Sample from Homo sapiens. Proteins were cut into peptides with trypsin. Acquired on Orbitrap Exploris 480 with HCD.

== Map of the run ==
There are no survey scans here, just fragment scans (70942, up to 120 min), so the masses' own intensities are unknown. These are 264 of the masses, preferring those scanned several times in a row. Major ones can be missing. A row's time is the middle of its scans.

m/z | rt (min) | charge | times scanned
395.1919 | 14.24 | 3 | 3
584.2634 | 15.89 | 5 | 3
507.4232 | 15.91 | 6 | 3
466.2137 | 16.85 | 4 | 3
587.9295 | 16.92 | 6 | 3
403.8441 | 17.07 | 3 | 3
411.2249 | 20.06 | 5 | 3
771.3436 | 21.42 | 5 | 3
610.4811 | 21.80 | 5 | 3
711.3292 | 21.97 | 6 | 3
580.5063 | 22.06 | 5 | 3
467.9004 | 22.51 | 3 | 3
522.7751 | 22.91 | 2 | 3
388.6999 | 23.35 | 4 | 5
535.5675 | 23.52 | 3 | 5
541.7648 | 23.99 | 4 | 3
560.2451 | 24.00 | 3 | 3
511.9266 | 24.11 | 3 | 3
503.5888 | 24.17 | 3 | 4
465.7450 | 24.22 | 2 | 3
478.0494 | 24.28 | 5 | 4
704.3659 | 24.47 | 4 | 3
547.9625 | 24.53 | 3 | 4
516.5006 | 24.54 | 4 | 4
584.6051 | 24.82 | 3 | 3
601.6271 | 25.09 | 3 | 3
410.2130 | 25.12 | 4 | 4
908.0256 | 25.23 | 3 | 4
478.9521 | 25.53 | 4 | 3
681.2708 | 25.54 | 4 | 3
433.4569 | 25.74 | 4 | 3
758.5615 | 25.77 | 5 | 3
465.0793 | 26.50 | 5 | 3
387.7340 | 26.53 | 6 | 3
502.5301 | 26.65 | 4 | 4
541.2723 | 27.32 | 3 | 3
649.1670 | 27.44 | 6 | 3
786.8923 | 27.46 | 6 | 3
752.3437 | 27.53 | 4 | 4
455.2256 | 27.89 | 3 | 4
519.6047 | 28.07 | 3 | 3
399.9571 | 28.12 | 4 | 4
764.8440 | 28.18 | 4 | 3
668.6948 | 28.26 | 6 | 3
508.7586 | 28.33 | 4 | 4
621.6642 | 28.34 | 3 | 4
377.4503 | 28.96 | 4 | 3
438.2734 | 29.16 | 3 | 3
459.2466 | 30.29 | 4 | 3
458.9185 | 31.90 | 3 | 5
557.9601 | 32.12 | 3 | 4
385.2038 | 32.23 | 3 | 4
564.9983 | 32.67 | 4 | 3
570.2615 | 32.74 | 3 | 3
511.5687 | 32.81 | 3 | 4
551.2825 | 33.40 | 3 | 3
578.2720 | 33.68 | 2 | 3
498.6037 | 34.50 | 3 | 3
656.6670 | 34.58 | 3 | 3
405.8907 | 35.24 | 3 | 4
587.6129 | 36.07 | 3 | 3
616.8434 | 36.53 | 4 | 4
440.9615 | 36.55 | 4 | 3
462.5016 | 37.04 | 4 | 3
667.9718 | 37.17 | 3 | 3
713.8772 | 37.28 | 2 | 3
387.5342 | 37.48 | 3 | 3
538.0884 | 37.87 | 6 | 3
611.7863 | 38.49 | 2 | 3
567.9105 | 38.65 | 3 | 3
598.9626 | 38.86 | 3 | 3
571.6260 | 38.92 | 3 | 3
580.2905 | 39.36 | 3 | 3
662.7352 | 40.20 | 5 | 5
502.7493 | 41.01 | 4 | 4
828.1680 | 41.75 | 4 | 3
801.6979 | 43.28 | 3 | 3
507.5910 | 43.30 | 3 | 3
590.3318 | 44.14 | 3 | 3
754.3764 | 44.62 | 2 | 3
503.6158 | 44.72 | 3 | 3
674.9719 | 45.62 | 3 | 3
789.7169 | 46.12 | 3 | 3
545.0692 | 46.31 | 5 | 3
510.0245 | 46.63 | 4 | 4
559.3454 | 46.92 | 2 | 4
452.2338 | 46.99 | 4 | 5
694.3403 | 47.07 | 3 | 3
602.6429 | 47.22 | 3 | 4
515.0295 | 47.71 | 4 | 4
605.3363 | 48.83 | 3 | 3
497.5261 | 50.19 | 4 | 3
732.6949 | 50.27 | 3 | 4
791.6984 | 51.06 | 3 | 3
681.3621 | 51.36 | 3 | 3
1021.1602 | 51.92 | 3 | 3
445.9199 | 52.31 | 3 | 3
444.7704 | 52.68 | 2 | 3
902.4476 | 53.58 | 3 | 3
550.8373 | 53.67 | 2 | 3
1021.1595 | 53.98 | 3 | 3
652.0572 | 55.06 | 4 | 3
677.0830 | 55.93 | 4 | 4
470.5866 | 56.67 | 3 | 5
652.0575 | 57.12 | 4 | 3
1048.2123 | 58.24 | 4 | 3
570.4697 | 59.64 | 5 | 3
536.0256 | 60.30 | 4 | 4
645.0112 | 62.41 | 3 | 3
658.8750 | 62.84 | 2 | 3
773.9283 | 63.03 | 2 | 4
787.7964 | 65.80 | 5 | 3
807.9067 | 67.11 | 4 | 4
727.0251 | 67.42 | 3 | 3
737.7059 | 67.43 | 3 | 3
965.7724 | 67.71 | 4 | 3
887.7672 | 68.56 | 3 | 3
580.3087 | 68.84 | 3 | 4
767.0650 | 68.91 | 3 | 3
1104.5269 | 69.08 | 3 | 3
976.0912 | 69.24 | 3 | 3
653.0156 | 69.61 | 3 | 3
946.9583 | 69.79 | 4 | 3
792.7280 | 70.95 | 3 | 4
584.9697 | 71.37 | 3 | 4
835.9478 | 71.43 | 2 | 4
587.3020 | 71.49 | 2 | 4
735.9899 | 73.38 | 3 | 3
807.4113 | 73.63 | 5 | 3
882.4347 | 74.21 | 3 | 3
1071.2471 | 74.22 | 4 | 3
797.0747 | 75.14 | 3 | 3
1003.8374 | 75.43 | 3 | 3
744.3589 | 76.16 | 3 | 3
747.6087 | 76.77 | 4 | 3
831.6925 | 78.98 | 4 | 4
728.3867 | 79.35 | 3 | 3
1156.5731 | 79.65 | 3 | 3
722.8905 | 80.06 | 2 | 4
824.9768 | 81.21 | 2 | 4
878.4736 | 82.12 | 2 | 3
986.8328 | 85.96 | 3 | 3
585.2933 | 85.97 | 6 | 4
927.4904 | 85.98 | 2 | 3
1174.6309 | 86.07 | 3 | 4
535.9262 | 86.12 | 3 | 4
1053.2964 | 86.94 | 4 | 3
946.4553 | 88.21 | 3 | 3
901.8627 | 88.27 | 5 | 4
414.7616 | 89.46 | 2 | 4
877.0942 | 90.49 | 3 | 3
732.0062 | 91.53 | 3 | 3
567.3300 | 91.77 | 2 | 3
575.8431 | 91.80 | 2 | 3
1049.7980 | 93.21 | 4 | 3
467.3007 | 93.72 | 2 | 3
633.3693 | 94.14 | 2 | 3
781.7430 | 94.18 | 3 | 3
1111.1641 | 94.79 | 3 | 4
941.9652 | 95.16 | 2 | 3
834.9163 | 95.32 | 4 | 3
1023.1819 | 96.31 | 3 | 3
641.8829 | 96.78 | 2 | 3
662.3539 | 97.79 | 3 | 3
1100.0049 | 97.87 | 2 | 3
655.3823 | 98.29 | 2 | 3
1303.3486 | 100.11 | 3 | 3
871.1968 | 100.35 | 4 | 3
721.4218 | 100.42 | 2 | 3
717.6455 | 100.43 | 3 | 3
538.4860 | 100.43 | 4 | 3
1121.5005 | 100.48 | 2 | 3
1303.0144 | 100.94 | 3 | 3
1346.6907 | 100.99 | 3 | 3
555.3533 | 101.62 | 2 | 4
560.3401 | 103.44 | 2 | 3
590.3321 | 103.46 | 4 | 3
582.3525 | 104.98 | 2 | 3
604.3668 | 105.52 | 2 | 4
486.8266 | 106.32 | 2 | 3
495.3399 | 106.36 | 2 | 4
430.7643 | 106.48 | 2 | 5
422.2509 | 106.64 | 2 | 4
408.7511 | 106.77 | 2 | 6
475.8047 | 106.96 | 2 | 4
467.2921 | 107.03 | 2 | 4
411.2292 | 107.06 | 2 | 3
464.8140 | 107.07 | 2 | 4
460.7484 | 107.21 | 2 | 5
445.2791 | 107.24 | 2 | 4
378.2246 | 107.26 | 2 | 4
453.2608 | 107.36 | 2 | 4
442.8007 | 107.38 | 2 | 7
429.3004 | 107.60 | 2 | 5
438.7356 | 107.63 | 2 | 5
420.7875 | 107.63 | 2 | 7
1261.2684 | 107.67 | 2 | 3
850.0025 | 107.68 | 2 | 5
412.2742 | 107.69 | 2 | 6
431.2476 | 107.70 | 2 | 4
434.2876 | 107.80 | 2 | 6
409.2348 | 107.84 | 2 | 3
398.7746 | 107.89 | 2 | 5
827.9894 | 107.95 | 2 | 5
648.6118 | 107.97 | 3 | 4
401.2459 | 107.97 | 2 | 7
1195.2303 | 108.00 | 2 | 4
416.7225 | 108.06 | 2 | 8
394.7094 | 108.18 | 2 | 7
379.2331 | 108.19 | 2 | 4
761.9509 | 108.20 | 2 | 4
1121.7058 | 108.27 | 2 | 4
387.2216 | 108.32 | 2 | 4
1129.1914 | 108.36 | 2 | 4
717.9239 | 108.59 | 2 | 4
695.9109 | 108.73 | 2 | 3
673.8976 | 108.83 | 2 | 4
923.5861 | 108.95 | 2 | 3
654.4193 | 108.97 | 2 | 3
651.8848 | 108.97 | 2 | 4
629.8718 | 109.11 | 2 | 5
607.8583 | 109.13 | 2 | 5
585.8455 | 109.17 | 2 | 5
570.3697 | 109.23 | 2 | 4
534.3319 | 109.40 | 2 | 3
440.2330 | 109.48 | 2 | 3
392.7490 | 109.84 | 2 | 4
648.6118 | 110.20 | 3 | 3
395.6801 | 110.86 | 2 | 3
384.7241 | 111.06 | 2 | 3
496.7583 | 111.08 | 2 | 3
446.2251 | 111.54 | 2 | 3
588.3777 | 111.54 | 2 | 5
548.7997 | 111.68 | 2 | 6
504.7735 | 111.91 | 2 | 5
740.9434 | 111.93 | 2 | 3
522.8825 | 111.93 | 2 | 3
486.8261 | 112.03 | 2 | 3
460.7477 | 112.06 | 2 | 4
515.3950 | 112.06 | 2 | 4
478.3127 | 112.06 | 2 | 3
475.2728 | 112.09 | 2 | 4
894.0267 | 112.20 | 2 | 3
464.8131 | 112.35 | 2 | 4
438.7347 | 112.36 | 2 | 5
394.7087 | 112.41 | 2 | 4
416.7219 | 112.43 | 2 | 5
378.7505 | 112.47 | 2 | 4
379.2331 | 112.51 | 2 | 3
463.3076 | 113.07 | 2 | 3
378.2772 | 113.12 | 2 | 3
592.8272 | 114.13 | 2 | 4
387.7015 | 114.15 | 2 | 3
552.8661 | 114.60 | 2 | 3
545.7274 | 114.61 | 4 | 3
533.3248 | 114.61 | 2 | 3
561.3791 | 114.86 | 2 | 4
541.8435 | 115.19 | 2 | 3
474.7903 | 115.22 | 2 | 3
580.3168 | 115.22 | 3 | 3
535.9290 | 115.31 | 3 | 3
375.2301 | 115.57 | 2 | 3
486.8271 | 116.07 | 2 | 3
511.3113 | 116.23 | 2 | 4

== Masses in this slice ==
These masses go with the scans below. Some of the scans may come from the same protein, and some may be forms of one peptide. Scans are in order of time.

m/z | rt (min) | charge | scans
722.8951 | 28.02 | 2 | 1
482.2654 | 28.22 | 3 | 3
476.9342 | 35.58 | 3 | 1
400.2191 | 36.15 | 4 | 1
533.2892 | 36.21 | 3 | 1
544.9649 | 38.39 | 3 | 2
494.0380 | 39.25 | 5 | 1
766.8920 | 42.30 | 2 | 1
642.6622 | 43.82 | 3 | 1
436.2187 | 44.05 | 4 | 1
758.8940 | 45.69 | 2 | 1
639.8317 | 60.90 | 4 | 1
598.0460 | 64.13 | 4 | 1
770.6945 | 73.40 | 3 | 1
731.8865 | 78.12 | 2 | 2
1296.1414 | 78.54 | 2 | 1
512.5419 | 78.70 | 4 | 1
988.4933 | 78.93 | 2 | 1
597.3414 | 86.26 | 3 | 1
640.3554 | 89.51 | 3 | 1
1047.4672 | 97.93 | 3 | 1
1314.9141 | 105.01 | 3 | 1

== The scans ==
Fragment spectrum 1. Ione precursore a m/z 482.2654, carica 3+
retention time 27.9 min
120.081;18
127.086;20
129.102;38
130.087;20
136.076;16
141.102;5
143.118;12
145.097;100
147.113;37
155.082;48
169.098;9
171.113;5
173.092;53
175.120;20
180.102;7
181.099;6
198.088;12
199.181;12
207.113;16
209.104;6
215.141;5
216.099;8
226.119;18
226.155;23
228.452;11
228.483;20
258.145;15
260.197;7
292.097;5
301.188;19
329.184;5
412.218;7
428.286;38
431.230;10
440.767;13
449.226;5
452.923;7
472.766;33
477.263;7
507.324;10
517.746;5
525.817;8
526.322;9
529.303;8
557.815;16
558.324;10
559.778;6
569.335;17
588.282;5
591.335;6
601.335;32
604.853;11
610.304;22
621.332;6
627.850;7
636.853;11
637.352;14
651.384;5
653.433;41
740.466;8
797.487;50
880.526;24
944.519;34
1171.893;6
Call: ATASGIM(+15.99)GSPKPAIK
Estimated confidence: 0.99
From: Protein MCM10 homolog (MCM10, Q7L590)
Fragment annotation:
m/z 147.11: y(1)+
m/z 260.20: y(2)+
m/z 428.29: y(4)+
m/z 653.43: y(6)+
m/z 740.47: y(7)+
m/z 797.49: y(8)+
m/z 944.52: y(9)+
m/z 472.77: y(9)++
m/z 529.30: y(10)++
m/z 557.82: y(11)++
m/z 601.34: y(12)++
m/z 636.85: y(13)++
m/z 173.09: b(2)+
m/z 129.10: y(1)-H2O+
m/z 130.09: y(1)-NH3+
m/z 880.53: y(9)-CH4SO+
m/z 440.77: y(9)-CH4SO++
m/z 525.82: y(11)-CH4SO++
m/z 569.34: y(12)-CH4SO++
m/z 604.85: y(13)-CH4SO++
m/z 627.85: y(13)-H2O++
m/z 155.08: b(2)-H2O+
m/z 226.12: b(3)-H2O+
m/z 145.10: a(2)+
m/z 141.10: int(PA-CO)
m/z 143.12: int(GI-CO)
m/z 169.10: int(PA)
m/z 171.11: int(GI)
m/z 198.09: int(ASG-H2O)
m/z 216.10: int(ASG)
m/z 226.16: int(PK)
m/z 258.15: int(SGI)
m/z 292.10: int(M(+15.99)GS)
m/z 329.18: int(ASGI)
m/z 526.32: y(11)-CH4SO++ isotope
m/z 637.35: y(13)++ isotope

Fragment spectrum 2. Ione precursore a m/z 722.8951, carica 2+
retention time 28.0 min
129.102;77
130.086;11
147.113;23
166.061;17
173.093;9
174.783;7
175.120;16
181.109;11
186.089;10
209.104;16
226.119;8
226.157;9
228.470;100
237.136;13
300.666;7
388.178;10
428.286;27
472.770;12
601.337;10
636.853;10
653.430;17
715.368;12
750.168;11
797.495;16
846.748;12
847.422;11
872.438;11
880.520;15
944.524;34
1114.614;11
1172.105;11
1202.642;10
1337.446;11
The same neutral mass as scan 1, at another charge and at about the same time. Recurring here: scan 1's y(1)+, y(4)+, y(6)+, y(8)+, y(9)+, y(9)++, y(12)++ and y(13)++.
Call: ATASGIM(+15.99)GSPKPAIK
Estimated confidence: 0.99
From: Protein MCM10 homolog (MCM10, Q7L590)
Fragment annotation:
m/z 147.11: y(1)+
m/z 428.29: y(4)+
m/z 653.43: y(6)+
m/z 797.50: y(8)+
m/z 944.52: y(9)+
m/z 472.77: y(9)++
m/z 1114.61: y(11)+
m/z 601.34: y(12)++
m/z 636.85: y(13)++
m/z 173.09: b(2)+
m/z 388.18: b(5)+
m/z 129.10: y(1)-H2O+
m/z 130.09: y(1)-NH3+
m/z 880.52: y(9)-CH4SO+
m/z 226.12: b(3)-H2O+

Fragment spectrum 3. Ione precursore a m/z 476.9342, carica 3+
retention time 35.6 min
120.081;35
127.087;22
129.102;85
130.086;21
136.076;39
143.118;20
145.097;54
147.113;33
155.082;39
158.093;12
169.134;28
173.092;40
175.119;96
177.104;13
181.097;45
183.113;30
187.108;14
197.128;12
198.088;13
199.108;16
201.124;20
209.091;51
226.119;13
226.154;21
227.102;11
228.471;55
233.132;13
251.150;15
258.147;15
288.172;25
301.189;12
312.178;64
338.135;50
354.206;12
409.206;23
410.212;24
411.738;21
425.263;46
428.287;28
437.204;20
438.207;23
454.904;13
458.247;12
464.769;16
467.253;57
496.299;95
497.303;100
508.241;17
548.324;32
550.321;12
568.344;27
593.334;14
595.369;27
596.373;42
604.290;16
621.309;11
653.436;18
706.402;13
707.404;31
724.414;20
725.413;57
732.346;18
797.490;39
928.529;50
Compared with scan 1, the neutral mass is about 15.99 Da lighter. The peaks in common include that scan's b(2)+, y(1)+, y(4)+, y(6)+ and y(8)+. Shifted by that mass, divided by the ion's charge: that scan's y(9)+ to 928.53, y(9)++ to 464.77, y(12)++ to 593.33.
Call: ATASGIMGSPKPAIK
Estimated confidence: 0.99
From: Protein MCM10 homolog (MCM10, Q7L590)
Fragment annotation:
m/z 147.11: y(1)+
m/z 428.29: y(4)+
m/z 653.44: y(6)+
m/z 797.49: y(8)+
m/z 928.53: y(9)+
m/z 464.77: y(9)++
m/z 593.33: y(12)++
m/z 173.09: b(2)+
m/z 129.10: y(1)-H2O+
m/z 130.09: y(1)-NH3+
m/z 155.08: b(2)-H2O+
m/z 226.12: b(3)-H2O+
m/z 145.10: a(2)+

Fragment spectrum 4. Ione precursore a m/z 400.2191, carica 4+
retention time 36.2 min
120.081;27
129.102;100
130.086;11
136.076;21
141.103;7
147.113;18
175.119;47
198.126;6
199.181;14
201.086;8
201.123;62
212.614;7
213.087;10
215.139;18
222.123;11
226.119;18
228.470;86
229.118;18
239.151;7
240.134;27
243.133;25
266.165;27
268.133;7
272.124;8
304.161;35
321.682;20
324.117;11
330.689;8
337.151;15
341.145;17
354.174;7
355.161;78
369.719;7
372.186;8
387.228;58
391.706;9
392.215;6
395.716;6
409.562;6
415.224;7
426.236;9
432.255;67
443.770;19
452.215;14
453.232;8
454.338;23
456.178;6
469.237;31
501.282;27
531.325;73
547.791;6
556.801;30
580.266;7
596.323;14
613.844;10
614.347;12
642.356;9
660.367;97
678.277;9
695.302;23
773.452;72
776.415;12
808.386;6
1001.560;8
Call: QKDPQDILEVKER
Estimated confidence: 0.99
From: Protein MCM10 homolog (MCM10, Q7L590)
Fragment annotation:
m/z 175.12: y(1)+
m/z 304.16: y(2)+
m/z 432.26: y(3)+
m/z 531.33: y(4)+
m/z 266.17: y(4)++
m/z 660.37: y(5)+
m/z 330.69: y(5)++
m/z 773.45: y(6)+
m/z 387.23: y(6)++
m/z 443.77: y(7)++
m/z 1001.56: y(8)+
m/z 501.28: y(8)++
m/z 613.84: y(10)++
m/z 409.56: y(10)+++
m/z 372.19: b(3)+
m/z 469.24: b(4)+
m/z 415.22: y(3)-NH3+
m/z 642.36: y(5)-H2O+
m/z 321.68: y(5)-H2O++
m/z 556.80: y(9)-NH3++
m/z 239.15: b(2)-H2O+
m/z 240.13: b(2)-NH3+
m/z 120.08: b(2)-H2O++
m/z 354.17: b(3)-H2O+
m/z 355.16: b(3)-NH3+
m/z 452.22: b(4)-NH3+
m/z 226.12: b(4)-H2O++
m/z 580.27: b(5)-NH3+
m/z 695.30: b(6)-NH3+
m/z 808.39: b(7)-NH3+
m/z 395.72: precursor-H2O++++
m/z 201.12: int(DI-CO)
m/z 213.09: int(DP)
m/z 215.14: int(LE-CO)
m/z 229.12: int(DI)
m/z 243.13: int(LE)
m/z 341.15: int(DPQ)
m/z 614.35: y(10)++ isotope

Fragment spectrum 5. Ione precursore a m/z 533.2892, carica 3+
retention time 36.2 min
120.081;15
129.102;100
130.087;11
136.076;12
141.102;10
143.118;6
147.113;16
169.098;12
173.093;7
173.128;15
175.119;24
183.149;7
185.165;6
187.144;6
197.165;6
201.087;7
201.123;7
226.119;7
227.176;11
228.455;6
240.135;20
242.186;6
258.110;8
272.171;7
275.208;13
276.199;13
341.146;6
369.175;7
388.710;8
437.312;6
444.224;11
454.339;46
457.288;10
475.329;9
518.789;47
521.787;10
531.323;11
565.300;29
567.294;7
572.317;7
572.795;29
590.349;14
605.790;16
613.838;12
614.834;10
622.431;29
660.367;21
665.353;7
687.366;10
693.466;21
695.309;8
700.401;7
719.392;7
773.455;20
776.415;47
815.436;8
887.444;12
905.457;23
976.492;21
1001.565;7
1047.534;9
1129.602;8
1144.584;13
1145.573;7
Same neutral mass as scan 4, in a different charge state and at about the same time. The peaks in common include scan 4's y(1)+, y(4)+, y(5)+, y(6)+, y(8)+ and y(10)++.
Call: QKDPQDILEVKER
Estimated confidence: 0.99
From: Protein MCM10 homolog (MCM10, Q7L590)
Fragment annotation:
m/z 175.12: y(1)+
m/z 531.32: y(4)+
m/z 660.37: y(5)+
m/z 773.46: y(6)+
m/z 1001.57: y(8)+
m/z 1129.60: y(9)+
m/z 613.84: y(10)++
m/z 240.14: b(2)-NH3+
m/z 120.08: b(2)-H2O++
m/z 226.12: b(4)-H2O++
m/z 695.31: b(6)-NH3+
Looks chimeric with: KLLVPAAEGEDSLKK/3 at m/z 533.31, with y(1)+ 147.11, b(2)+ 242.19, y(2)+ 275.21, b(4)+ 454.34, y(5)+ 590.35, b(6)+ 622.43, b(7)+ 693.47, y(6)+ 719.39, y(7)+ 776.42, y(8)+ 905.46, y(9)+ 976.49, y(10)+ 1047.53, y(11)+ 1144.58

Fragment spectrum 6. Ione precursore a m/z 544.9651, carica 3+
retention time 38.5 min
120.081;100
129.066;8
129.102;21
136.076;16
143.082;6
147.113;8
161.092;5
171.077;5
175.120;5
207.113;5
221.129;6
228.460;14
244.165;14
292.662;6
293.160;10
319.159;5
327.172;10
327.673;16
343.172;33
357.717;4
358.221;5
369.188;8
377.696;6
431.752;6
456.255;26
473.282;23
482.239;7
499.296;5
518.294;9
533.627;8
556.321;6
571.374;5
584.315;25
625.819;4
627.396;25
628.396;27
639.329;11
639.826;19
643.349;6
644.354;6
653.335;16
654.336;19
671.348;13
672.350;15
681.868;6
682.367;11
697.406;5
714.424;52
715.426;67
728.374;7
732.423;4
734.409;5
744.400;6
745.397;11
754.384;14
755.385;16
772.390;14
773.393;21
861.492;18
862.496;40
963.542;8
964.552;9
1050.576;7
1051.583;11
Call: RADLQSTFSGGRIPK
Estimated confidence: 0.99
From: Protein MCM10 homolog (MCM10, Q7L590)
Fragment annotation:
m/z 147.11: y(1)+
m/z 244.17: y(2)+
m/z 627.40: y(6)+
m/z 714.42: y(7)+
m/z 357.72: y(7)++
m/z 861.49: y(8)+
m/z 343.17: b(3)+
m/z 456.26: b(4)+
m/z 584.32: b(5)+
m/z 292.66: b(5)++
m/z 671.35: b(6)+
m/z 772.39: b(7)+
m/z 129.10: y(1)-H2O+
m/z 697.41: y(7)-NH3+
m/z 653.34: b(6)-H2O+
m/z 327.17: b(6)-H2O++
m/z 754.38: b(7)-H2O+
m/z 377.70: b(7)-H2O++
m/z 556.32: a(5)+
m/z 643.35: a(6)+
m/z 744.40: a(7)+
m/z 120.08: imm. F

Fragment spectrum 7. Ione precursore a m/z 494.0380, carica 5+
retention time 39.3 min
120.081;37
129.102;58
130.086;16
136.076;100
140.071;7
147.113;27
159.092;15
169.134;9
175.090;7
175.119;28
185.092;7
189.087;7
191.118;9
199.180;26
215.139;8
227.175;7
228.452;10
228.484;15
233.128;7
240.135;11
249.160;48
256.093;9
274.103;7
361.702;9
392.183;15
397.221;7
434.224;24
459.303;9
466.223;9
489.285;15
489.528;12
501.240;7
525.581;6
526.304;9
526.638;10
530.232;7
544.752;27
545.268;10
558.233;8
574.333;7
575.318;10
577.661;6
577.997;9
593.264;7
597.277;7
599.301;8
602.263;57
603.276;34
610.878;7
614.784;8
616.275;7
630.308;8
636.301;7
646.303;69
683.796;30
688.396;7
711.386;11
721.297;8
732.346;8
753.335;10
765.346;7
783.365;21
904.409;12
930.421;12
Call: LLETCVSEQHEYHWHDGVKR
Estimated confidence: 0.90
From: Protein MCM10 homolog (MCM10, Q7L590)
Fragment annotation:
m/z 175.12: y(1)+
m/z 459.30: y(4)+
m/z 574.33: y(5)+
m/z 711.39: y(6)+
m/z 599.30: y(9)++
m/z 732.35: y(11)++
m/z 904.41: y(14)++
m/z 603.28: y(14)+++
m/z 636.30: y(15)+++
m/z 227.18: b(2)+
m/z 199.18: a(2)+
m/z 558.23: int(QHEY)
m/z 136.08: imm. Y
m/z 159.09: imm. W
Looks chimeric with: LYDSAFHPDTGEK/3 at m/z 493.90, with y(1)+ 147.11, b(3)+ 392.18, y(4)+ 434.22, y(6)+ 646.30, y(7)+ 783.37

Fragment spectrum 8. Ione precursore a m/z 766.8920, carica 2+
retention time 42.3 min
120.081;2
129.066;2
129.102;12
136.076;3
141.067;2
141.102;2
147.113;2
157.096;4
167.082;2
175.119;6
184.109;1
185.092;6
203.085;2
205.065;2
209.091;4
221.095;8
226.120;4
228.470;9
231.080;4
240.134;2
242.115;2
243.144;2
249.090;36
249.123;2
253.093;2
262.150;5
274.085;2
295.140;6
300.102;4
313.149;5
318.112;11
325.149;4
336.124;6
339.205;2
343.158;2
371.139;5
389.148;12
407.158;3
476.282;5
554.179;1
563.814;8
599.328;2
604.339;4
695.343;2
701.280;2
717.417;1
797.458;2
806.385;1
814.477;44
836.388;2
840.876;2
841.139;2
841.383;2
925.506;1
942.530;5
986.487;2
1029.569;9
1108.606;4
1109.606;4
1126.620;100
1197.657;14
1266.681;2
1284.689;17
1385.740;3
Call: M(+15.99)TSAPSQPLQTISR
Estimated confidence: 0.99
From: Protein MCM10 homolog (MCM10, Q7L590)
Fragment annotation:
m/z 175.12: y(1)+
m/z 262.15: y(2)+
m/z 476.28: y(4)+
m/z 604.34: y(5)+
m/z 717.42: y(6)+
m/z 814.48: y(7)+
m/z 942.53: y(8)+
m/z 1029.57: y(9)+
m/z 1126.62: y(10)+
m/z 563.81: y(10)++
m/z 1197.66: y(11)+
m/z 599.33: y(11)++
m/z 1284.69: y(12)+
m/z 1385.74: y(13)+
m/z 249.09: b(2)+
m/z 336.12: b(3)+
m/z 407.16: b(4)+
m/z 797.46: y(7)-NH3+
m/z 925.51: y(8)-NH3+
m/z 1108.61: y(10)-H2O+
m/z 1109.61: y(10)-NH3+
m/z 1266.68: y(12)-H2O+
m/z 185.09: b(2)-CH4SO+
m/z 231.08: b(2)-H2O+
m/z 318.11: b(3)-H2O+
m/z 389.15: b(4)-H2O+
m/z 221.10: a(2)+
m/z 226.12: int(QP)
m/z 295.14: int(PSQ-H2O)
m/z 313.15: int(PSQ)
m/z 339.21: int(QPL)

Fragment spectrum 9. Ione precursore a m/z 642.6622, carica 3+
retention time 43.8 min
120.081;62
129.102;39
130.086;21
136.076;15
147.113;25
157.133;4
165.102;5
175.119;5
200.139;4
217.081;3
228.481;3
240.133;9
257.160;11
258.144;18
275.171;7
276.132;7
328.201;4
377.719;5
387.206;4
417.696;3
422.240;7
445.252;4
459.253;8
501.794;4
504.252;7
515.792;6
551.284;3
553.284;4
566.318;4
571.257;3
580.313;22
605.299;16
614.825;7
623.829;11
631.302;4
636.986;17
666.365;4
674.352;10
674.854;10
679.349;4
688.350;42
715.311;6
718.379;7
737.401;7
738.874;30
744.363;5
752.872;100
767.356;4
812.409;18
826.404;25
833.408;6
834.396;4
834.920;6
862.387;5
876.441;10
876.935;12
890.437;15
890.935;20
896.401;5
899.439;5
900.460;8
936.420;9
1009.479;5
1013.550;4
Call: RREQLAYLESEEFQK
Estimated confidence: 0.99
From: Protein MCM10 homolog (MCM10, Q7L590)
Fragment annotation:
m/z 147.11: y(1)+
m/z 275.17: y(2)+
m/z 422.24: y(3)+
m/z 551.28: y(4)+
m/z 767.36: y(6)+
m/z 896.40: y(7)+
m/z 1009.48: y(8)+
m/z 377.72: b(6)++
m/z 459.25: b(7)++
m/z 515.79: b(8)++
m/z 580.31: b(9)++
m/z 623.83: b(10)++
m/z 688.35: b(11)++
m/z 752.87: b(12)++
m/z 826.40: b(13)++
m/z 890.44: b(14)++
m/z 129.10: y(1)-H2O+
m/z 130.09: y(1)-NH3+
m/z 257.16: y(2)-H2O+
m/z 258.14: y(2)-NH3+
m/z 553.28: b(4)-NH3+
m/z 666.37: b(5)-NH3+
m/z 737.40: b(6)-NH3+
m/z 900.46: b(7)-NH3+
m/z 1013.55: b(8)-NH3+
m/z 614.83: b(10)-H2O++
m/z 679.35: b(11)-H2O++
m/z 744.36: b(12)-NH3++
m/z 636.99: precursor-NH3+++
m/z 217.08: int(ES)
m/z 276.13: int(FQ)
m/z 120.08: imm. F
m/z 136.08: imm. Y
m/z 890.94: b(14)++ isotope
Looks chimeric with: FSHQASGFQCDLTTNNR/3 at m/z 642.62, with y(1)+ 175.12, y(4)+ 504.25, b(5)+ 571.26, y(5)+ 605.30, b(7)+ 715.31, y(6)+ 718.38, y(7)+ 833.41, b(8)+ 862.39, y(8)+ 936.42

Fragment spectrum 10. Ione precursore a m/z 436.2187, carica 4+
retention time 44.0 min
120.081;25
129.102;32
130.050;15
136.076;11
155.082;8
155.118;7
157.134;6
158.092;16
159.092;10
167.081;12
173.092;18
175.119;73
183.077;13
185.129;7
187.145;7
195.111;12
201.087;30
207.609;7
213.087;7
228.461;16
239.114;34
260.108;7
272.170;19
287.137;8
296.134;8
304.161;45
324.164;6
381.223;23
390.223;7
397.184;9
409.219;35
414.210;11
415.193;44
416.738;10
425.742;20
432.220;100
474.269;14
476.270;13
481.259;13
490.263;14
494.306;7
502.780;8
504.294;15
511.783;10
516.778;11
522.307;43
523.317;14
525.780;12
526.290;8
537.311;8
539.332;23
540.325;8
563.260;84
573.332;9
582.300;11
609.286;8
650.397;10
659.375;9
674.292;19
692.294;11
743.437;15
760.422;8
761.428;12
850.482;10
Call: HTGILKEAEAEMQER
Estimated confidence: 0.99
From: Protein MCM10 homolog (MCM10, Q7L590)
Fragment annotation:
m/z 175.12: y(1)+
m/z 304.16: y(2)+
m/z 432.22: y(3)+
m/z 563.26: y(4)+
m/z 239.11: b(2)+
m/z 296.13: b(3)+
m/z 409.22: b(4)+
m/z 522.31: b(5)+
m/z 650.40: b(6)+
m/z 390.22: b(7)++
m/z 850.48: b(8)+
m/z 425.74: b(8)++
m/z 490.26: b(9)++
m/z 525.78: b(10)++
m/z 158.09: y(1)-NH3+
m/z 287.14: y(2)-NH3+
m/z 414.21: y(3)-H2O+
m/z 415.19: y(3)-NH3+
m/z 207.61: y(3)-H2O++
m/z 674.29: y(5)-H2O+
m/z 504.29: b(5)-H2O+
m/z 761.43: b(7)-H2O+
m/z 381.22: b(7)-H2O++
m/z 416.74: b(8)-H2O++
m/z 481.26: b(9)-H2O++
m/z 516.78: b(10)-H2O++
m/z 494.31: a(5)+
m/z 173.09: int(EA-CO)
m/z 183.08: int(EA-H2O)
m/z 201.09: int(EA)
m/z 260.11: int(MQ)

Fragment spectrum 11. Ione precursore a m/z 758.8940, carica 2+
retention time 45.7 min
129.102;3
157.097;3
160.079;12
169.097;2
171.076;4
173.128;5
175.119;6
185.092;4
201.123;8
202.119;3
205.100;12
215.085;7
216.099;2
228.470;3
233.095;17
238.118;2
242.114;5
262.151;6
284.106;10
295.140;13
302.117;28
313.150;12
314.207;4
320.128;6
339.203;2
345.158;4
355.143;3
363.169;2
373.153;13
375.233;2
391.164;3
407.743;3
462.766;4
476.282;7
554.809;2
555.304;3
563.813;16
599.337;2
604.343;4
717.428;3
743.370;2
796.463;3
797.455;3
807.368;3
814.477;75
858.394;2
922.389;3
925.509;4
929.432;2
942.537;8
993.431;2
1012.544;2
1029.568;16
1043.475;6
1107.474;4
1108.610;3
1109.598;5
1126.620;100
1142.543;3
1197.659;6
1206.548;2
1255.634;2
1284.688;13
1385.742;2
Relative to scan 8, the neutral mass is about 16.00 Da lighter. The peaks in common include that scan's y(8)+, y(9)+, y(10)+, y(10)++, y(11)+, y(11)++, y(12)+ and y(13)+. Moved by the same mass: scan 8's b(2)+ to 233.10, b(3)+ to 320.13, b(4)+ to 391.16.
Call: MTSAPSQPLQTISR
Estimated confidence: 0.99
From: Protein MCM10 homolog (MCM10, Q7L590)
Fragment annotation:
m/z 175.12: y(1)+
m/z 262.15: y(2)+
m/z 375.23: y(3)+
m/z 476.28: y(4)+
m/z 604.34: y(5)+
m/z 717.43: y(6)+
m/z 814.48: y(7)+
m/z 407.74: y(7)++
m/z 942.54: y(8)+
m/z 1029.57: y(9)+
m/z 1126.62: y(10)+
m/z 563.81: y(10)++
m/z 1197.66: y(11)+
m/z 599.34: y(11)++
m/z 1284.69: y(12)+
m/z 1385.74: y(13)+
m/z 233.10: b(2)+
m/z 320.13: b(3)+
m/z 391.16: b(4)+
m/z 1142.54: b(11)+
m/z 1255.63: b(12)+
m/z 796.46: y(7)-H2O+
m/z 797.46: y(7)-NH3+
m/z 925.51: y(8)-NH3+
m/z 462.77: y(8)-H2O++
m/z 1012.54: y(9)-NH3+
m/z 1108.61: y(10)-H2O+
m/z 1109.60: y(10)-NH3+
m/z 554.81: y(10)-H2O++
m/z 555.30: y(10)-NH3++
m/z 215.09: b(2)-H2O+
m/z 302.12: b(3)-H2O+
m/z 373.15: b(4)-H2O+
m/z 205.10: a(2)+
m/z 363.17: a(4)+
m/z 157.10: int(PS-CO)
m/z 169.10: int(AP)
m/z 173.13: int(IS-CO)
m/z 185.09: int(PS)
m/z 201.12: int(IS)
m/z 216.10: int(SQ)
m/z 295.14: int(PSQ-H2O)
m/z 313.15: int(PSQ)
m/z 339.20: int(QPL)

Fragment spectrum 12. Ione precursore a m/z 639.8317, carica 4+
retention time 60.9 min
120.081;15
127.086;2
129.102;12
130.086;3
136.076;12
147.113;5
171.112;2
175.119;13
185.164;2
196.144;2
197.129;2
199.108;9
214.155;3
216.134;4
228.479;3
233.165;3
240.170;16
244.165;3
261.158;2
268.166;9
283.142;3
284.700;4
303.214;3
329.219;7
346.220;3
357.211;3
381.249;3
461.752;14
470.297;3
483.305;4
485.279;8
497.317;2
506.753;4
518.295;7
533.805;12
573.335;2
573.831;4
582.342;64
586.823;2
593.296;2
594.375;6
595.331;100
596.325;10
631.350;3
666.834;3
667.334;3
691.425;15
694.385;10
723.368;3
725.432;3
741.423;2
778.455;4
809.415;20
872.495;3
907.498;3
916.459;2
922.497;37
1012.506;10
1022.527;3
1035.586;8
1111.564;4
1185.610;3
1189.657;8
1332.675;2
Call: LGRGVLEGDDVLFYDESPPPRPK
Estimated confidence: 0.99
From: Protein MCM10 homolog (MCM10, Q7L590)
Fragment annotation:
m/z 147.11: y(1)+
m/z 244.17: y(2)+
m/z 497.32: y(4)+
m/z 594.38: y(5)+
m/z 691.43: y(6)+
m/z 346.22: y(6)++
m/z 778.46: y(7)+
m/z 907.50: y(8)+
m/z 1022.53: y(9)+
m/z 1185.61: y(10)+
m/z 593.30: y(10)++
m/z 1332.68: y(11)+
m/z 666.83: y(11)++
m/z 723.37: y(12)++
m/z 916.46: y(16)++
m/z 171.11: b(2)+
m/z 483.31: b(5)+
m/z 725.43: b(7)+
m/z 1012.51: b(10)+
m/z 506.75: b(10)++
m/z 1111.56: b(11)+
m/z 129.10: y(1)-H2O+
m/z 130.09: y(1)-NH3+
m/z 120.08: imm. F
m/z 136.08: imm. Y
m/z 667.33: y(11)++ isotope

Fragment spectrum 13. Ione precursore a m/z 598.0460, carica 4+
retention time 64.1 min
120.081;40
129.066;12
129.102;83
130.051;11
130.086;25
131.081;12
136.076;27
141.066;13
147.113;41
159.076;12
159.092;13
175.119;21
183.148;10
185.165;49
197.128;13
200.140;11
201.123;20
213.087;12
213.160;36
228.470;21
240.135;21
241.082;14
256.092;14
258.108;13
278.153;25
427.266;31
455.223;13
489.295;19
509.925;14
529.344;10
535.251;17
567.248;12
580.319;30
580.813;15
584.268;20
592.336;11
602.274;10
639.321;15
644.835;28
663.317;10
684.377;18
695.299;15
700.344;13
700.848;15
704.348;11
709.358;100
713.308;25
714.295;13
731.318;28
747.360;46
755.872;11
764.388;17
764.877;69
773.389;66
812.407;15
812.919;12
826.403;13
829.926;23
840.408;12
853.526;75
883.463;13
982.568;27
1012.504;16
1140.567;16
Call: EKTNEELQEELRNLQEQMK
Estimated confidence: 0.99
From: Protein MCM10 homolog (MCM10, Q7L590)
Fragment annotation:
m/z 147.11: y(1)+
m/z 278.15: y(2)+
m/z 535.25: y(4)+
m/z 663.32: y(5)+
m/z 580.32: y(9)++
m/z 644.84: y(10)++
m/z 709.36: y(11)++
m/z 773.39: y(12)++
m/z 829.93: y(13)++
m/z 602.27: b(5)+
m/z 731.32: b(6)+
m/z 129.10: y(1)-H2O+
m/z 130.09: y(1)-NH3+
m/z 700.34: y(11)-H2O++
m/z 700.85: y(11)-NH3++
m/z 764.39: y(12)-H2O++
m/z 764.88: y(12)-NH3++
m/z 240.14: b(2)-H2O+
m/z 455.22: b(4)-H2O+
m/z 584.27: b(5)-H2O+
m/z 713.31: b(6)-H2O+
m/z 714.30: b(6)-NH3+
m/z 826.40: b(7)-H2O+
m/z 258.11: int(QE)

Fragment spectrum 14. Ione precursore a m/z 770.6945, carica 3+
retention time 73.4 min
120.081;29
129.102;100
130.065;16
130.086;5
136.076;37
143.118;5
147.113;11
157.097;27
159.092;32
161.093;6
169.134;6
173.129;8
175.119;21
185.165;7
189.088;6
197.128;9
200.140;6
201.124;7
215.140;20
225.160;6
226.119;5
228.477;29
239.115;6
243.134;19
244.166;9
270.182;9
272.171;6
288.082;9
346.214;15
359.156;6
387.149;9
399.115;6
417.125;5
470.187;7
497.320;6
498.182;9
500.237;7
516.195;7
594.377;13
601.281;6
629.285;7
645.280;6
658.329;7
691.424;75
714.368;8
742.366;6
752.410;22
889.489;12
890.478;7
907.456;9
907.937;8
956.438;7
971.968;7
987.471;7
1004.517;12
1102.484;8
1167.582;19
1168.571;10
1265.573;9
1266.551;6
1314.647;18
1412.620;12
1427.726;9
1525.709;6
Relative to scan 12, this peptide measures about 246.24 Da lighter. The peaks in common include that scan's y(1)+, y(2)+, y(4)+, y(5)+, y(6)+ and y(6)++.
Call: GVLEGDDVLFYDES(+79.97)PPPRPK
Estimated confidence: 0.95
From: Protein MCM10 homolog (MCM10, Q7L590)
Fragment annotation:
m/z 147.11: y(1)+
m/z 244.17: y(2)+
m/z 497.32: y(4)+
m/z 594.38: y(5)+
m/z 691.42: y(6)+
m/z 346.21: y(6)++
m/z 987.47: y(8)+
m/z 1102.48: y(9)+
m/z 1265.57: y(10)+
m/z 1412.62: y(11)+
m/z 1525.71: y(12)+
m/z 956.44: y(16)++
m/z 157.10: b(2)+
m/z 270.18: b(3)+
m/z 130.09: y(1)-NH3+
m/z 889.49: y(8)-H3PO4+
m/z 1004.52: y(9)-H3PO4+
m/z 1167.58: y(10)-H3PO4+
m/z 1314.65: y(11)-H3PO4+
m/z 1427.73: y(12)-H3PO4+
m/z 714.37: y(12)-H3PO4++
m/z 907.46: y(16)-H3PO4++
m/z 971.97: y(17)-H3PO4++
m/z 129.10: a(2)+
m/z 215.14: int(LE-CO)
m/z 243.13: int(LE)
m/z 288.08: int(GDD)
m/z 387.15: int(GDDV)
m/z 417.13: int(EGDD)
m/z 120.08: imm. F
m/z 136.08: imm. Y

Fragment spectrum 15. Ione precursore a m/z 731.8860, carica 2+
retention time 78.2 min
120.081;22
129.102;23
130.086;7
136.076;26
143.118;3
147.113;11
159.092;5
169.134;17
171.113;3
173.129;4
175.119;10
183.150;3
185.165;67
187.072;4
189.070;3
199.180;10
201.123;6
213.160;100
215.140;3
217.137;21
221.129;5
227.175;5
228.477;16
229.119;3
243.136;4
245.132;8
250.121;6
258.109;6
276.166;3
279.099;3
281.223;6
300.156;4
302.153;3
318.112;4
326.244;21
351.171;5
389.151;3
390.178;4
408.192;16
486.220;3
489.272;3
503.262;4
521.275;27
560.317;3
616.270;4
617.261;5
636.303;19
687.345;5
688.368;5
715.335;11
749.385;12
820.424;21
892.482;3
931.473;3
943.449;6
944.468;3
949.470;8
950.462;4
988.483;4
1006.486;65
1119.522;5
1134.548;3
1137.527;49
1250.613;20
Call: VLIMGEALDLGTCK
Estimated confidence: 0.99
From: Protein MCM10 homolog (MCM10, Q7L590)
Fragment annotation:
m/z 147.11: y(1)+
m/z 250.12: y(2)+
m/z 351.17: y(3)+
m/z 408.19: y(4)+
m/z 521.28: y(5)+
m/z 636.30: y(6)+
m/z 749.39: y(7)+
m/z 820.42: y(8)+
m/z 949.47: y(9)+
m/z 1006.49: y(10)+
m/z 1137.53: y(11)+
m/z 1250.61: y(12)+
m/z 213.16: b(2)+
m/z 326.24: b(3)+
m/z 129.10: y(1)-H2O+
m/z 130.09: y(1)-NH3+
m/z 390.18: y(4)-H2O+
m/z 503.26: y(5)-H2O+
m/z 988.48: y(10)-H2O+
m/z 1119.52: y(11)-H2O+
m/z 185.17: a(2)+
m/z 143.12: int(LG-CO)
m/z 171.11: int(LG)
m/z 187.07: int(GE)
m/z 189.07: int(MG)
m/z 199.18: int(LI-CO)
m/z 201.12: int(LD-CO)
m/z 217.14: int(IM-CO)
m/z 227.18: int(LI)
m/z 229.12: int(LD)
m/z 245.13: int(IM)
m/z 258.11: int(GEA)
m/z 300.16: int(ALD)
m/z 302.15: int(IMG)
m/z 318.11: int(MGE)
m/z 389.15: int(MGEA)

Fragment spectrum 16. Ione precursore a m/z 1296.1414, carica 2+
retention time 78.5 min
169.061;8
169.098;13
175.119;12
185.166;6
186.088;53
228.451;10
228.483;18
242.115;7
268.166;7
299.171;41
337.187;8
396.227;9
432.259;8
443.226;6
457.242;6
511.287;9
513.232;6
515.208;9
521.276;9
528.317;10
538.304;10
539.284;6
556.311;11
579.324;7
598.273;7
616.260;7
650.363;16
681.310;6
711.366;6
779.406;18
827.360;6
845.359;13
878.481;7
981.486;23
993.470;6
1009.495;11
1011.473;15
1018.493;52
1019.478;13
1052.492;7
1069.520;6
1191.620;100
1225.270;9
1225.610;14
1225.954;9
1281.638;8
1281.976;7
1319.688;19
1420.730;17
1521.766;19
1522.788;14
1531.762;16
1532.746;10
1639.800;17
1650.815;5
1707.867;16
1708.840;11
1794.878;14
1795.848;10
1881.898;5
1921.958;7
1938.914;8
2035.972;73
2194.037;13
Call: GQIVGTPGSSGETTQPICVEAFSGLR
Estimated confidence: 0.99
From: Protein MCM10 homolog (MCM10, Q7L590)
Fragment annotation:
m/z 175.12: y(1)+
m/z 432.26: y(4)+
m/z 579.32: y(5)+
m/z 650.36: y(6)+
m/z 779.41: y(7)+
m/z 878.48: y(8)+
m/z 981.49: y(9)+
m/z 1191.62: y(11)+
m/z 1319.69: y(12)+
m/z 1420.73: y(13)+
m/z 1521.77: y(14)+
m/z 1650.82: y(15)+
m/z 1707.87: y(16)+
m/z 1794.88: y(17)+
m/z 1881.90: y(18)+
m/z 1938.91: y(19)+
m/z 2035.97: y(20)+
m/z 1018.49: y(20)++
m/z 2194.04: y(22)+
m/z 186.09: b(2)+
m/z 299.17: b(3)+
m/z 556.31: b(6)+
m/z 1009.50: y(20)-H2O++
m/z 169.06: b(2)-NH3+
m/z 538.30: b(6)-H2O+
m/z 539.28: b(6)-NH3+
m/z 1052.49: b(12)-H2O+
m/z 1795.85: b(19)-NH3+
m/z 528.32: a(6)+
m/z 242.12: int(PGS)
m/z 515.21: int(PGSSGE)

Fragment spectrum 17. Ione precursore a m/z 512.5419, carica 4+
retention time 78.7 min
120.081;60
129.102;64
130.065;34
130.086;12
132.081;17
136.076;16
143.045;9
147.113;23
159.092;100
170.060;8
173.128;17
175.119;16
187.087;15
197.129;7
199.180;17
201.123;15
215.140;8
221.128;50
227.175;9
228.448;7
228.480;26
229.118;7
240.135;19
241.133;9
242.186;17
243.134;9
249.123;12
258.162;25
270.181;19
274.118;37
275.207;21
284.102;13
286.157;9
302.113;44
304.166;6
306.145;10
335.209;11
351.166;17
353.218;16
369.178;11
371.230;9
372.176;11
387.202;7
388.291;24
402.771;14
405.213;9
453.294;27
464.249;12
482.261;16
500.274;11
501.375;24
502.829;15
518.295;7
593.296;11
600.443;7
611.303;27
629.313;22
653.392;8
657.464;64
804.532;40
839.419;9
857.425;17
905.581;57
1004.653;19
Call: EKLEEIDWVTFGVILKK
Estimated confidence: 0.99
From: Protein MCM10 homolog (MCM10, Q7L590)
Fragment annotation:
m/z 147.11: y(1)+
m/z 275.21: y(2)+
m/z 388.29: y(3)+
m/z 501.38: y(4)+
m/z 600.44: y(5)+
m/z 657.46: y(6)+
m/z 804.53: y(7)+
m/z 402.77: y(7)++
m/z 905.58: y(8)+
m/z 453.29: y(8)++
m/z 1004.65: y(9)+
m/z 502.83: y(9)++
m/z 371.23: b(3)+
m/z 500.27: b(4)+
m/z 629.31: b(5)+
m/z 857.43: b(7)+
m/z 129.10: y(1)-H2O+
m/z 130.09: y(1)-NH3+
m/z 240.14: b(2)-H2O+
m/z 353.22: b(3)-H2O+
m/z 482.26: b(4)-H2O+
m/z 611.30: b(5)-H2O+
m/z 839.42: b(7)-H2O+
m/z 173.13: int(VT-CO)
m/z 199.18: int(IL-CO)
m/z 201.12: int(VT)
m/z 215.14: int(LE-CO)
m/z 221.13: int(TF-CO)
m/z 227.18: int(IL)
m/z 229.12: int(ID)
m/z 242.19: int(KL)
m/z 243.13: int(LE)
m/z 249.12: int(TF)
m/z 258.16: int(WV-CO)
m/z 270.18: int(GVI)
m/z 274.12: int(DW-CO)
m/z 286.16: int(WV)
m/z 302.11: int(DW)
m/z 304.17: int(FGV)
m/z 306.15: int(TFG)
m/z 372.18: int(LEE)
m/z 387.20: int(WVT)
m/z 405.21: int(VTFG)
m/z 120.08: imm. F
m/z 159.09: imm. W

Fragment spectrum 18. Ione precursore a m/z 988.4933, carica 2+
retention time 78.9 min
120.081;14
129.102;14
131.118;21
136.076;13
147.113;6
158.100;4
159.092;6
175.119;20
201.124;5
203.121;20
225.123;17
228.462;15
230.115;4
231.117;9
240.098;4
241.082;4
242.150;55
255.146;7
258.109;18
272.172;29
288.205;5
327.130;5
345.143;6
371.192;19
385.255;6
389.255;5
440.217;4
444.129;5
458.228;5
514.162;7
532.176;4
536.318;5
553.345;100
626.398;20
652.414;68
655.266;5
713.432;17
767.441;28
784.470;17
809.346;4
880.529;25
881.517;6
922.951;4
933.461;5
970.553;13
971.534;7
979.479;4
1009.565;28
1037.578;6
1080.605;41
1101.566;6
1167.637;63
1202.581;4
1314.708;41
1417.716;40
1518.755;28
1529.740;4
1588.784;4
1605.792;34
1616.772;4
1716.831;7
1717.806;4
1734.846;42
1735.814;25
Call: IQESTCFSAELDVPALPR
Estimated confidence: 0.99
From: Protein MCM10 homolog (MCM10, Q7L590)
Fragment annotation:
m/z 175.12: y(1)+
m/z 272.17: y(2)+
m/z 385.26: y(3)+
m/z 553.35: y(5)+
m/z 652.41: y(6)+
m/z 767.44: y(7)+
m/z 880.53: y(8)+
m/z 1009.57: y(9)+
m/z 1080.61: y(10)+
m/z 1167.64: y(11)+
m/z 1314.71: y(12)+
m/z 1417.72: y(13)+
m/z 1518.76: y(14)+
m/z 1605.79: y(15)+
m/z 1734.85: y(16)+
m/z 242.15: b(2)+
m/z 371.19: b(3)+
m/z 458.23: b(4)+
m/z 809.35: b(7)+
m/z 255.15: y(2)-NH3+
m/z 536.32: y(5)-NH3+
m/z 1716.83: y(16)-H2O+
m/z 1717.81: y(16)-NH3+
m/z 922.95: y(17)-H2O++
m/z 225.12: b(2)-NH3+
m/z 440.22: b(4)-H2O+
m/z 979.48: precursor-H2O++
m/z 230.12: int(QE-CO)
m/z 240.10: int(QE-H2O)
m/z 258.11: int(QE)
m/z 327.13: int(QES-H2O)
m/z 345.14: int(QES)
m/z 120.08: imm. F

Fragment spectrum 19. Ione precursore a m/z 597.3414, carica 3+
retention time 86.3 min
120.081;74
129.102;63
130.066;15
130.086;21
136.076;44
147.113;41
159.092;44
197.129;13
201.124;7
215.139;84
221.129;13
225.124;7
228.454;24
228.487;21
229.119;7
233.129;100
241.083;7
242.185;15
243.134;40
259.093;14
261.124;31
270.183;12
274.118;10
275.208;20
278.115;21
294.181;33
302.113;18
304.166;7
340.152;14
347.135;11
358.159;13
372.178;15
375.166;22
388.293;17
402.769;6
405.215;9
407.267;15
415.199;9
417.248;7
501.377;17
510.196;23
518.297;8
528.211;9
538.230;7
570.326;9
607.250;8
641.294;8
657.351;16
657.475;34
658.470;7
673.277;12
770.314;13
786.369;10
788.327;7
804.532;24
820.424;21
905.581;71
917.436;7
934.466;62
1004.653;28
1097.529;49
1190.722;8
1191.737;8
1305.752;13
Relative to scan 17, this peptide measures about 257.14 Da lighter. Shared peaks include scan 17's y(2)+, y(3)+, y(4)+, y(6)+, y(7)+, y(7)++, y(8)+ and y(9)+. Shifted by that mass: scan 17's b(4)+ to 243.13 (b(2)+ here), b(5)+ to 372.18 (b(3)+ here).
Call: LEEIDWVTFGVILKK
Estimated confidence: 0.99
From: Protein MCM10 homolog (MCM10, Q7L590)
Fragment annotation:
m/z 147.11: y(1)+
m/z 275.21: y(2)+
m/z 388.29: y(3)+
m/z 501.38: y(4)+
m/z 657.48: y(6)+
m/z 804.53: y(7)+
m/z 402.77: y(7)++
m/z 905.58: y(8)+
m/z 1004.65: y(9)+
m/z 1190.72: y(10)+
m/z 1305.75: y(11)+
m/z 243.13: b(2)+
m/z 372.18: b(3)+
m/z 786.37: b(6)+
m/z 129.10: y(1)-H2O+
m/z 130.09: y(1)-NH3+
m/z 225.12: b(2)-H2O+
m/z 215.14: a(2)+
m/z 201.12: int(VT)
m/z 229.12: int(ID)
m/z 241.08: int(EE-H2O)
m/z 242.19: int(LK)
m/z 259.09: int(EE)
m/z 270.18: int(GVI)
m/z 274.12: int(DW-CO)
m/z 302.11: int(DW)
m/z 304.17: int(FGV)
m/z 340.15: int(EID-H2O)
m/z 358.16: int(EID)
m/z 405.22: int(VTFG)
m/z 415.20: int(IDW)
m/z 417.25: int(FGVI)
m/z 120.08: imm. F
m/z 159.09: imm. W

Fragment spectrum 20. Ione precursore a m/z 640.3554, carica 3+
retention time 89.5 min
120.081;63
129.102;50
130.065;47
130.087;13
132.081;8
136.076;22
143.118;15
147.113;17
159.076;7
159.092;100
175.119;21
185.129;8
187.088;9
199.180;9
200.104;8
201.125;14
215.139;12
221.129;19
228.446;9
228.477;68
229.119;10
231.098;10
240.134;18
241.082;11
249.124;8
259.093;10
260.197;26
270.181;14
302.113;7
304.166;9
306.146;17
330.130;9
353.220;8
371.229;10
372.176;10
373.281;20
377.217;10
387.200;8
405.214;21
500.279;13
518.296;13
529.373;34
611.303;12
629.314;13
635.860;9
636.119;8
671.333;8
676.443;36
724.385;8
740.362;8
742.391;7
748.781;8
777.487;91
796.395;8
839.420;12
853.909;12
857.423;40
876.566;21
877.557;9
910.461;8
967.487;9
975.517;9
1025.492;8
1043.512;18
Compared with scan 17, the neutral mass is about 128.09 Da lighter. Recurring here: that scan's b(3)+, b(4)+, b(5)+, b(7)+ and y(1)+. Shifted by that mass: that scan's y(3)+ to 260.20 (y(2)+ here), y(4)+ to 373.28 (y(3)+ here), y(6)+ to 529.37 (y(5)+ here), y(7)+ to 676.44 (y(6)+ here), y(8)+ to 777.49 (y(7)+ here).
Call: EKLEEIDWVTFGVILK
Estimated confidence: 0.99
From: Protein MCM10 homolog (MCM10, Q7L590)
Fragment annotation:
m/z 147.11: y(1)+
m/z 260.20: y(2)+
m/z 373.28: y(3)+
m/z 529.37: y(5)+
m/z 676.44: y(6)+
m/z 777.49: y(7)+
m/z 876.57: y(8)+
m/z 371.23: b(3)+
m/z 500.28: b(4)+
m/z 629.31: b(5)+
m/z 742.39: b(6)+
m/z 857.42: b(7)+
m/z 1043.51: b(8)+
m/z 129.10: y(1)-H2O+
m/z 130.09: y(1)-NH3+
m/z 240.13: b(2)-H2O+
m/z 353.22: b(3)-H2O+
m/z 611.30: b(5)-H2O+
m/z 724.39: b(6)-H2O+
m/z 839.42: b(7)-H2O+
m/z 1025.49: b(8)-H2O+
m/z 201.13: int(VT)
m/z 221.13: int(TF-CO)
m/z 229.12: int(ID)
m/z 231.10: int(EE-CO)
m/z 241.08: int(EE-H2O)
m/z 249.12: int(TF)
m/z 259.09: int(EE)
m/z 270.18: int(GVI)
m/z 302.11: int(DW)
m/z 304.17: int(FGV)
m/z 306.15: int(TFG)
m/z 372.18: int(LEE)
m/z 387.20: int(WVT)
m/z 405.21: int(VTFG)
m/z 120.08: imm. F
m/z 159.09: imm. W

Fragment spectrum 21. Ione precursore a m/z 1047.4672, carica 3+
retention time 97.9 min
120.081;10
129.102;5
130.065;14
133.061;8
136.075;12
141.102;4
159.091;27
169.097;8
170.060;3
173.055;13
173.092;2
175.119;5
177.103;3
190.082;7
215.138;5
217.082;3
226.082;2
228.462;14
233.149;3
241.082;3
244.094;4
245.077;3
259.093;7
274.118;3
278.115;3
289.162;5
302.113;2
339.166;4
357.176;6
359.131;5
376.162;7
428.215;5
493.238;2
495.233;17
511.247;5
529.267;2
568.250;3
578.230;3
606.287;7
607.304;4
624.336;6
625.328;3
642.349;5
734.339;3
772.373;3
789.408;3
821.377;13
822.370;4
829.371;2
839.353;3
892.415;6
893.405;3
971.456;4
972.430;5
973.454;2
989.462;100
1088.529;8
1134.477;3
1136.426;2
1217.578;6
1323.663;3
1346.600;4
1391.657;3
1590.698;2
Call: ENLATLFGDMEDLTDEEEVPASQSTENR
Estimated confidence: 0.99
From: Protein MCM10 homolog (MCM10, Q7L590)
Fragment annotation:
m/z 175.12: y(1)+
m/z 289.16: y(2)+
m/z 606.29: y(5)+
m/z 734.34: y(6)+
m/z 821.38: y(7)+
m/z 892.42: y(8)+
m/z 989.46: y(9)+
m/z 495.23: y(9)++
m/z 1088.53: y(10)+
m/z 1217.58: y(11)+
m/z 1346.60: y(12)+
m/z 1590.70: y(14)+
m/z 244.09: b(2)+
m/z 357.18: b(3)+
m/z 428.22: b(4)+
m/z 529.27: b(5)+
m/z 642.35: b(6)+
m/z 789.41: b(7)+
m/z 971.46: y(9)-H2O+
m/z 972.43: y(9)-NH3+
m/z 226.08: b(2)-H2O+
m/z 339.17: b(3)-H2O+
m/z 511.25: b(5)-H2O+
m/z 624.34: b(6)-H2O+
m/z 625.33: b(6)-NH3+
m/z 772.37: b(7)-NH3+
m/z 141.10: int(PA-CO)
m/z 169.10: int(PA)
m/z 173.06: int(GD)
m/z 173.09: int(AT)
m/z 215.14: int(TL)
m/z 217.08: int(TD)
m/z 241.08: int(EE-H2O)
m/z 245.08: int(ED)
m/z 259.09: int(EE)
m/z 120.08: imm. F

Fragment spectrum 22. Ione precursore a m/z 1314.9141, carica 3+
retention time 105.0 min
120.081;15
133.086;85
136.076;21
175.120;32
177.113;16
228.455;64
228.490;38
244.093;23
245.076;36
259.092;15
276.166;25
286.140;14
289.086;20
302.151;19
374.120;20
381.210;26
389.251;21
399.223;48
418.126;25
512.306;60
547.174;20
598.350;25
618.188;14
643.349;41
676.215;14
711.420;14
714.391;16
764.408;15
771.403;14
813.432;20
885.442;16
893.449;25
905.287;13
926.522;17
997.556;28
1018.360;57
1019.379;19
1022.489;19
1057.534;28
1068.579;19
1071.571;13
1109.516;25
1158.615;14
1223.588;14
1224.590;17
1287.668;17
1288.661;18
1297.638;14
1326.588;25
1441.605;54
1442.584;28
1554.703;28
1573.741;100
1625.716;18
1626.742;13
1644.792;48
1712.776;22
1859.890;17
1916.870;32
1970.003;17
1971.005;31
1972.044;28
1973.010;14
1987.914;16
Call: (+42.01)-MDEEEDNLSLLTALLEENESALDCNSEENNFLTR
Estimated confidence: 0.99
From: Protein MCM10 homolog (MCM10, Q7L590)
Fragment annotation:
m/z 175.12: y(1)+
m/z 276.17: y(2)+
m/z 389.25: y(3)+
m/z 764.41: y(6)+
m/z 893.45: y(7)+
m/z 1022.49: y(8)+
m/z 1109.52: y(9)+
m/z 1223.59: y(10)+
m/z 1326.59: y(11)+
m/z 1441.61: y(12)+
m/z 1554.70: y(13)+
m/z 1625.72: y(14)+
m/z 1712.78: y(15)+
m/z 289.09: b(2)+
m/z 418.13: b(3)+
m/z 547.17: b(4)+
m/z 676.22: b(5)+
m/z 905.29: b(7)+
m/z 1018.36: b(8)+
m/z 1987.91: b(17)+
m/z 374.12: int(DEE)
m/z 120.08: imm. F
m/z 1224.59: y(10)+ isotope

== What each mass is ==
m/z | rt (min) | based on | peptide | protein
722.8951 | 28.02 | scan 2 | ATASGIM(+15.99)GSPKPAIK | MCM10
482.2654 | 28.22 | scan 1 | ATASGIM(+15.99)GSPKPAIK | MCM10
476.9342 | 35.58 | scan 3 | ATASGIMGSPKPAIK | MCM10
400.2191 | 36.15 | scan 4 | QKDPQDILEVKER | MCM10
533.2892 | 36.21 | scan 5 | QKDPQDILEVKER | MCM10
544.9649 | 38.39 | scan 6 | RADLQSTFSGGRIPK | MCM10
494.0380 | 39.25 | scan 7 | LLETCVSEQHEYHWHDGVKR | MCM10
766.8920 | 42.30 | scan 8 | M(+15.99)TSAPSQPLQTISR | MCM10
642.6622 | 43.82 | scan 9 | RREQLAYLESEEFQK | MCM10
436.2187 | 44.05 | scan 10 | HTGILKEAEAEMQER | MCM10
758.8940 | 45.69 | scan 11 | MTSAPSQPLQTISR | MCM10
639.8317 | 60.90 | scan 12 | LGRGVLEGDDVLFYDESPPPRPK | MCM10
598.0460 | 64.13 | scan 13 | EKTNEELQEELRNLQEQMK | MCM10
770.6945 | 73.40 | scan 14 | GVLEGDDVLFYDES(+79.97)PPPRPK | MCM10
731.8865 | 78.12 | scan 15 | VLIMGEALDLGTCK | MCM10
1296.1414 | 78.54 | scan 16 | GQIVGTPGSSGETTQPICVEAFSGLR | MCM10
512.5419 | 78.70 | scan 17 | EKLEEIDWVTFGVILKK | MCM10
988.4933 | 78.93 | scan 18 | IQESTCFSAELDVPALPR | MCM10
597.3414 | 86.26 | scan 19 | LEEIDWVTFGVILKK | MCM10
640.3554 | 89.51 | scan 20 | EKLEEIDWVTFGVILK | MCM10
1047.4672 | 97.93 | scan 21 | ENLATLFGDMEDLTDEEEVPASQSTENR | MCM10
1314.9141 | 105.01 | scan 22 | (+42.01)-MDEEEDNLSLLTALLEENESALDCNSEENNFLTR | MCM10

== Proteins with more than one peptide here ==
- Scans 1, 2, 3, 4, 5, 6, 7, 8, 9, 10, 11, 12, 13, 14, 15, 16, 17, 18, 19, 20, 21 and 22: 18 peptides of Protein MCM10 homolog (MCM10, Q7L590). These scans cover residues 1-34, 72-99, 109-127, 168-185, 207-220, 229-254, 287-303, 378-391, 427-441, 540-554, 628-650, 685-697, 719-733, 741-755 and 793-812 of its 875 residues.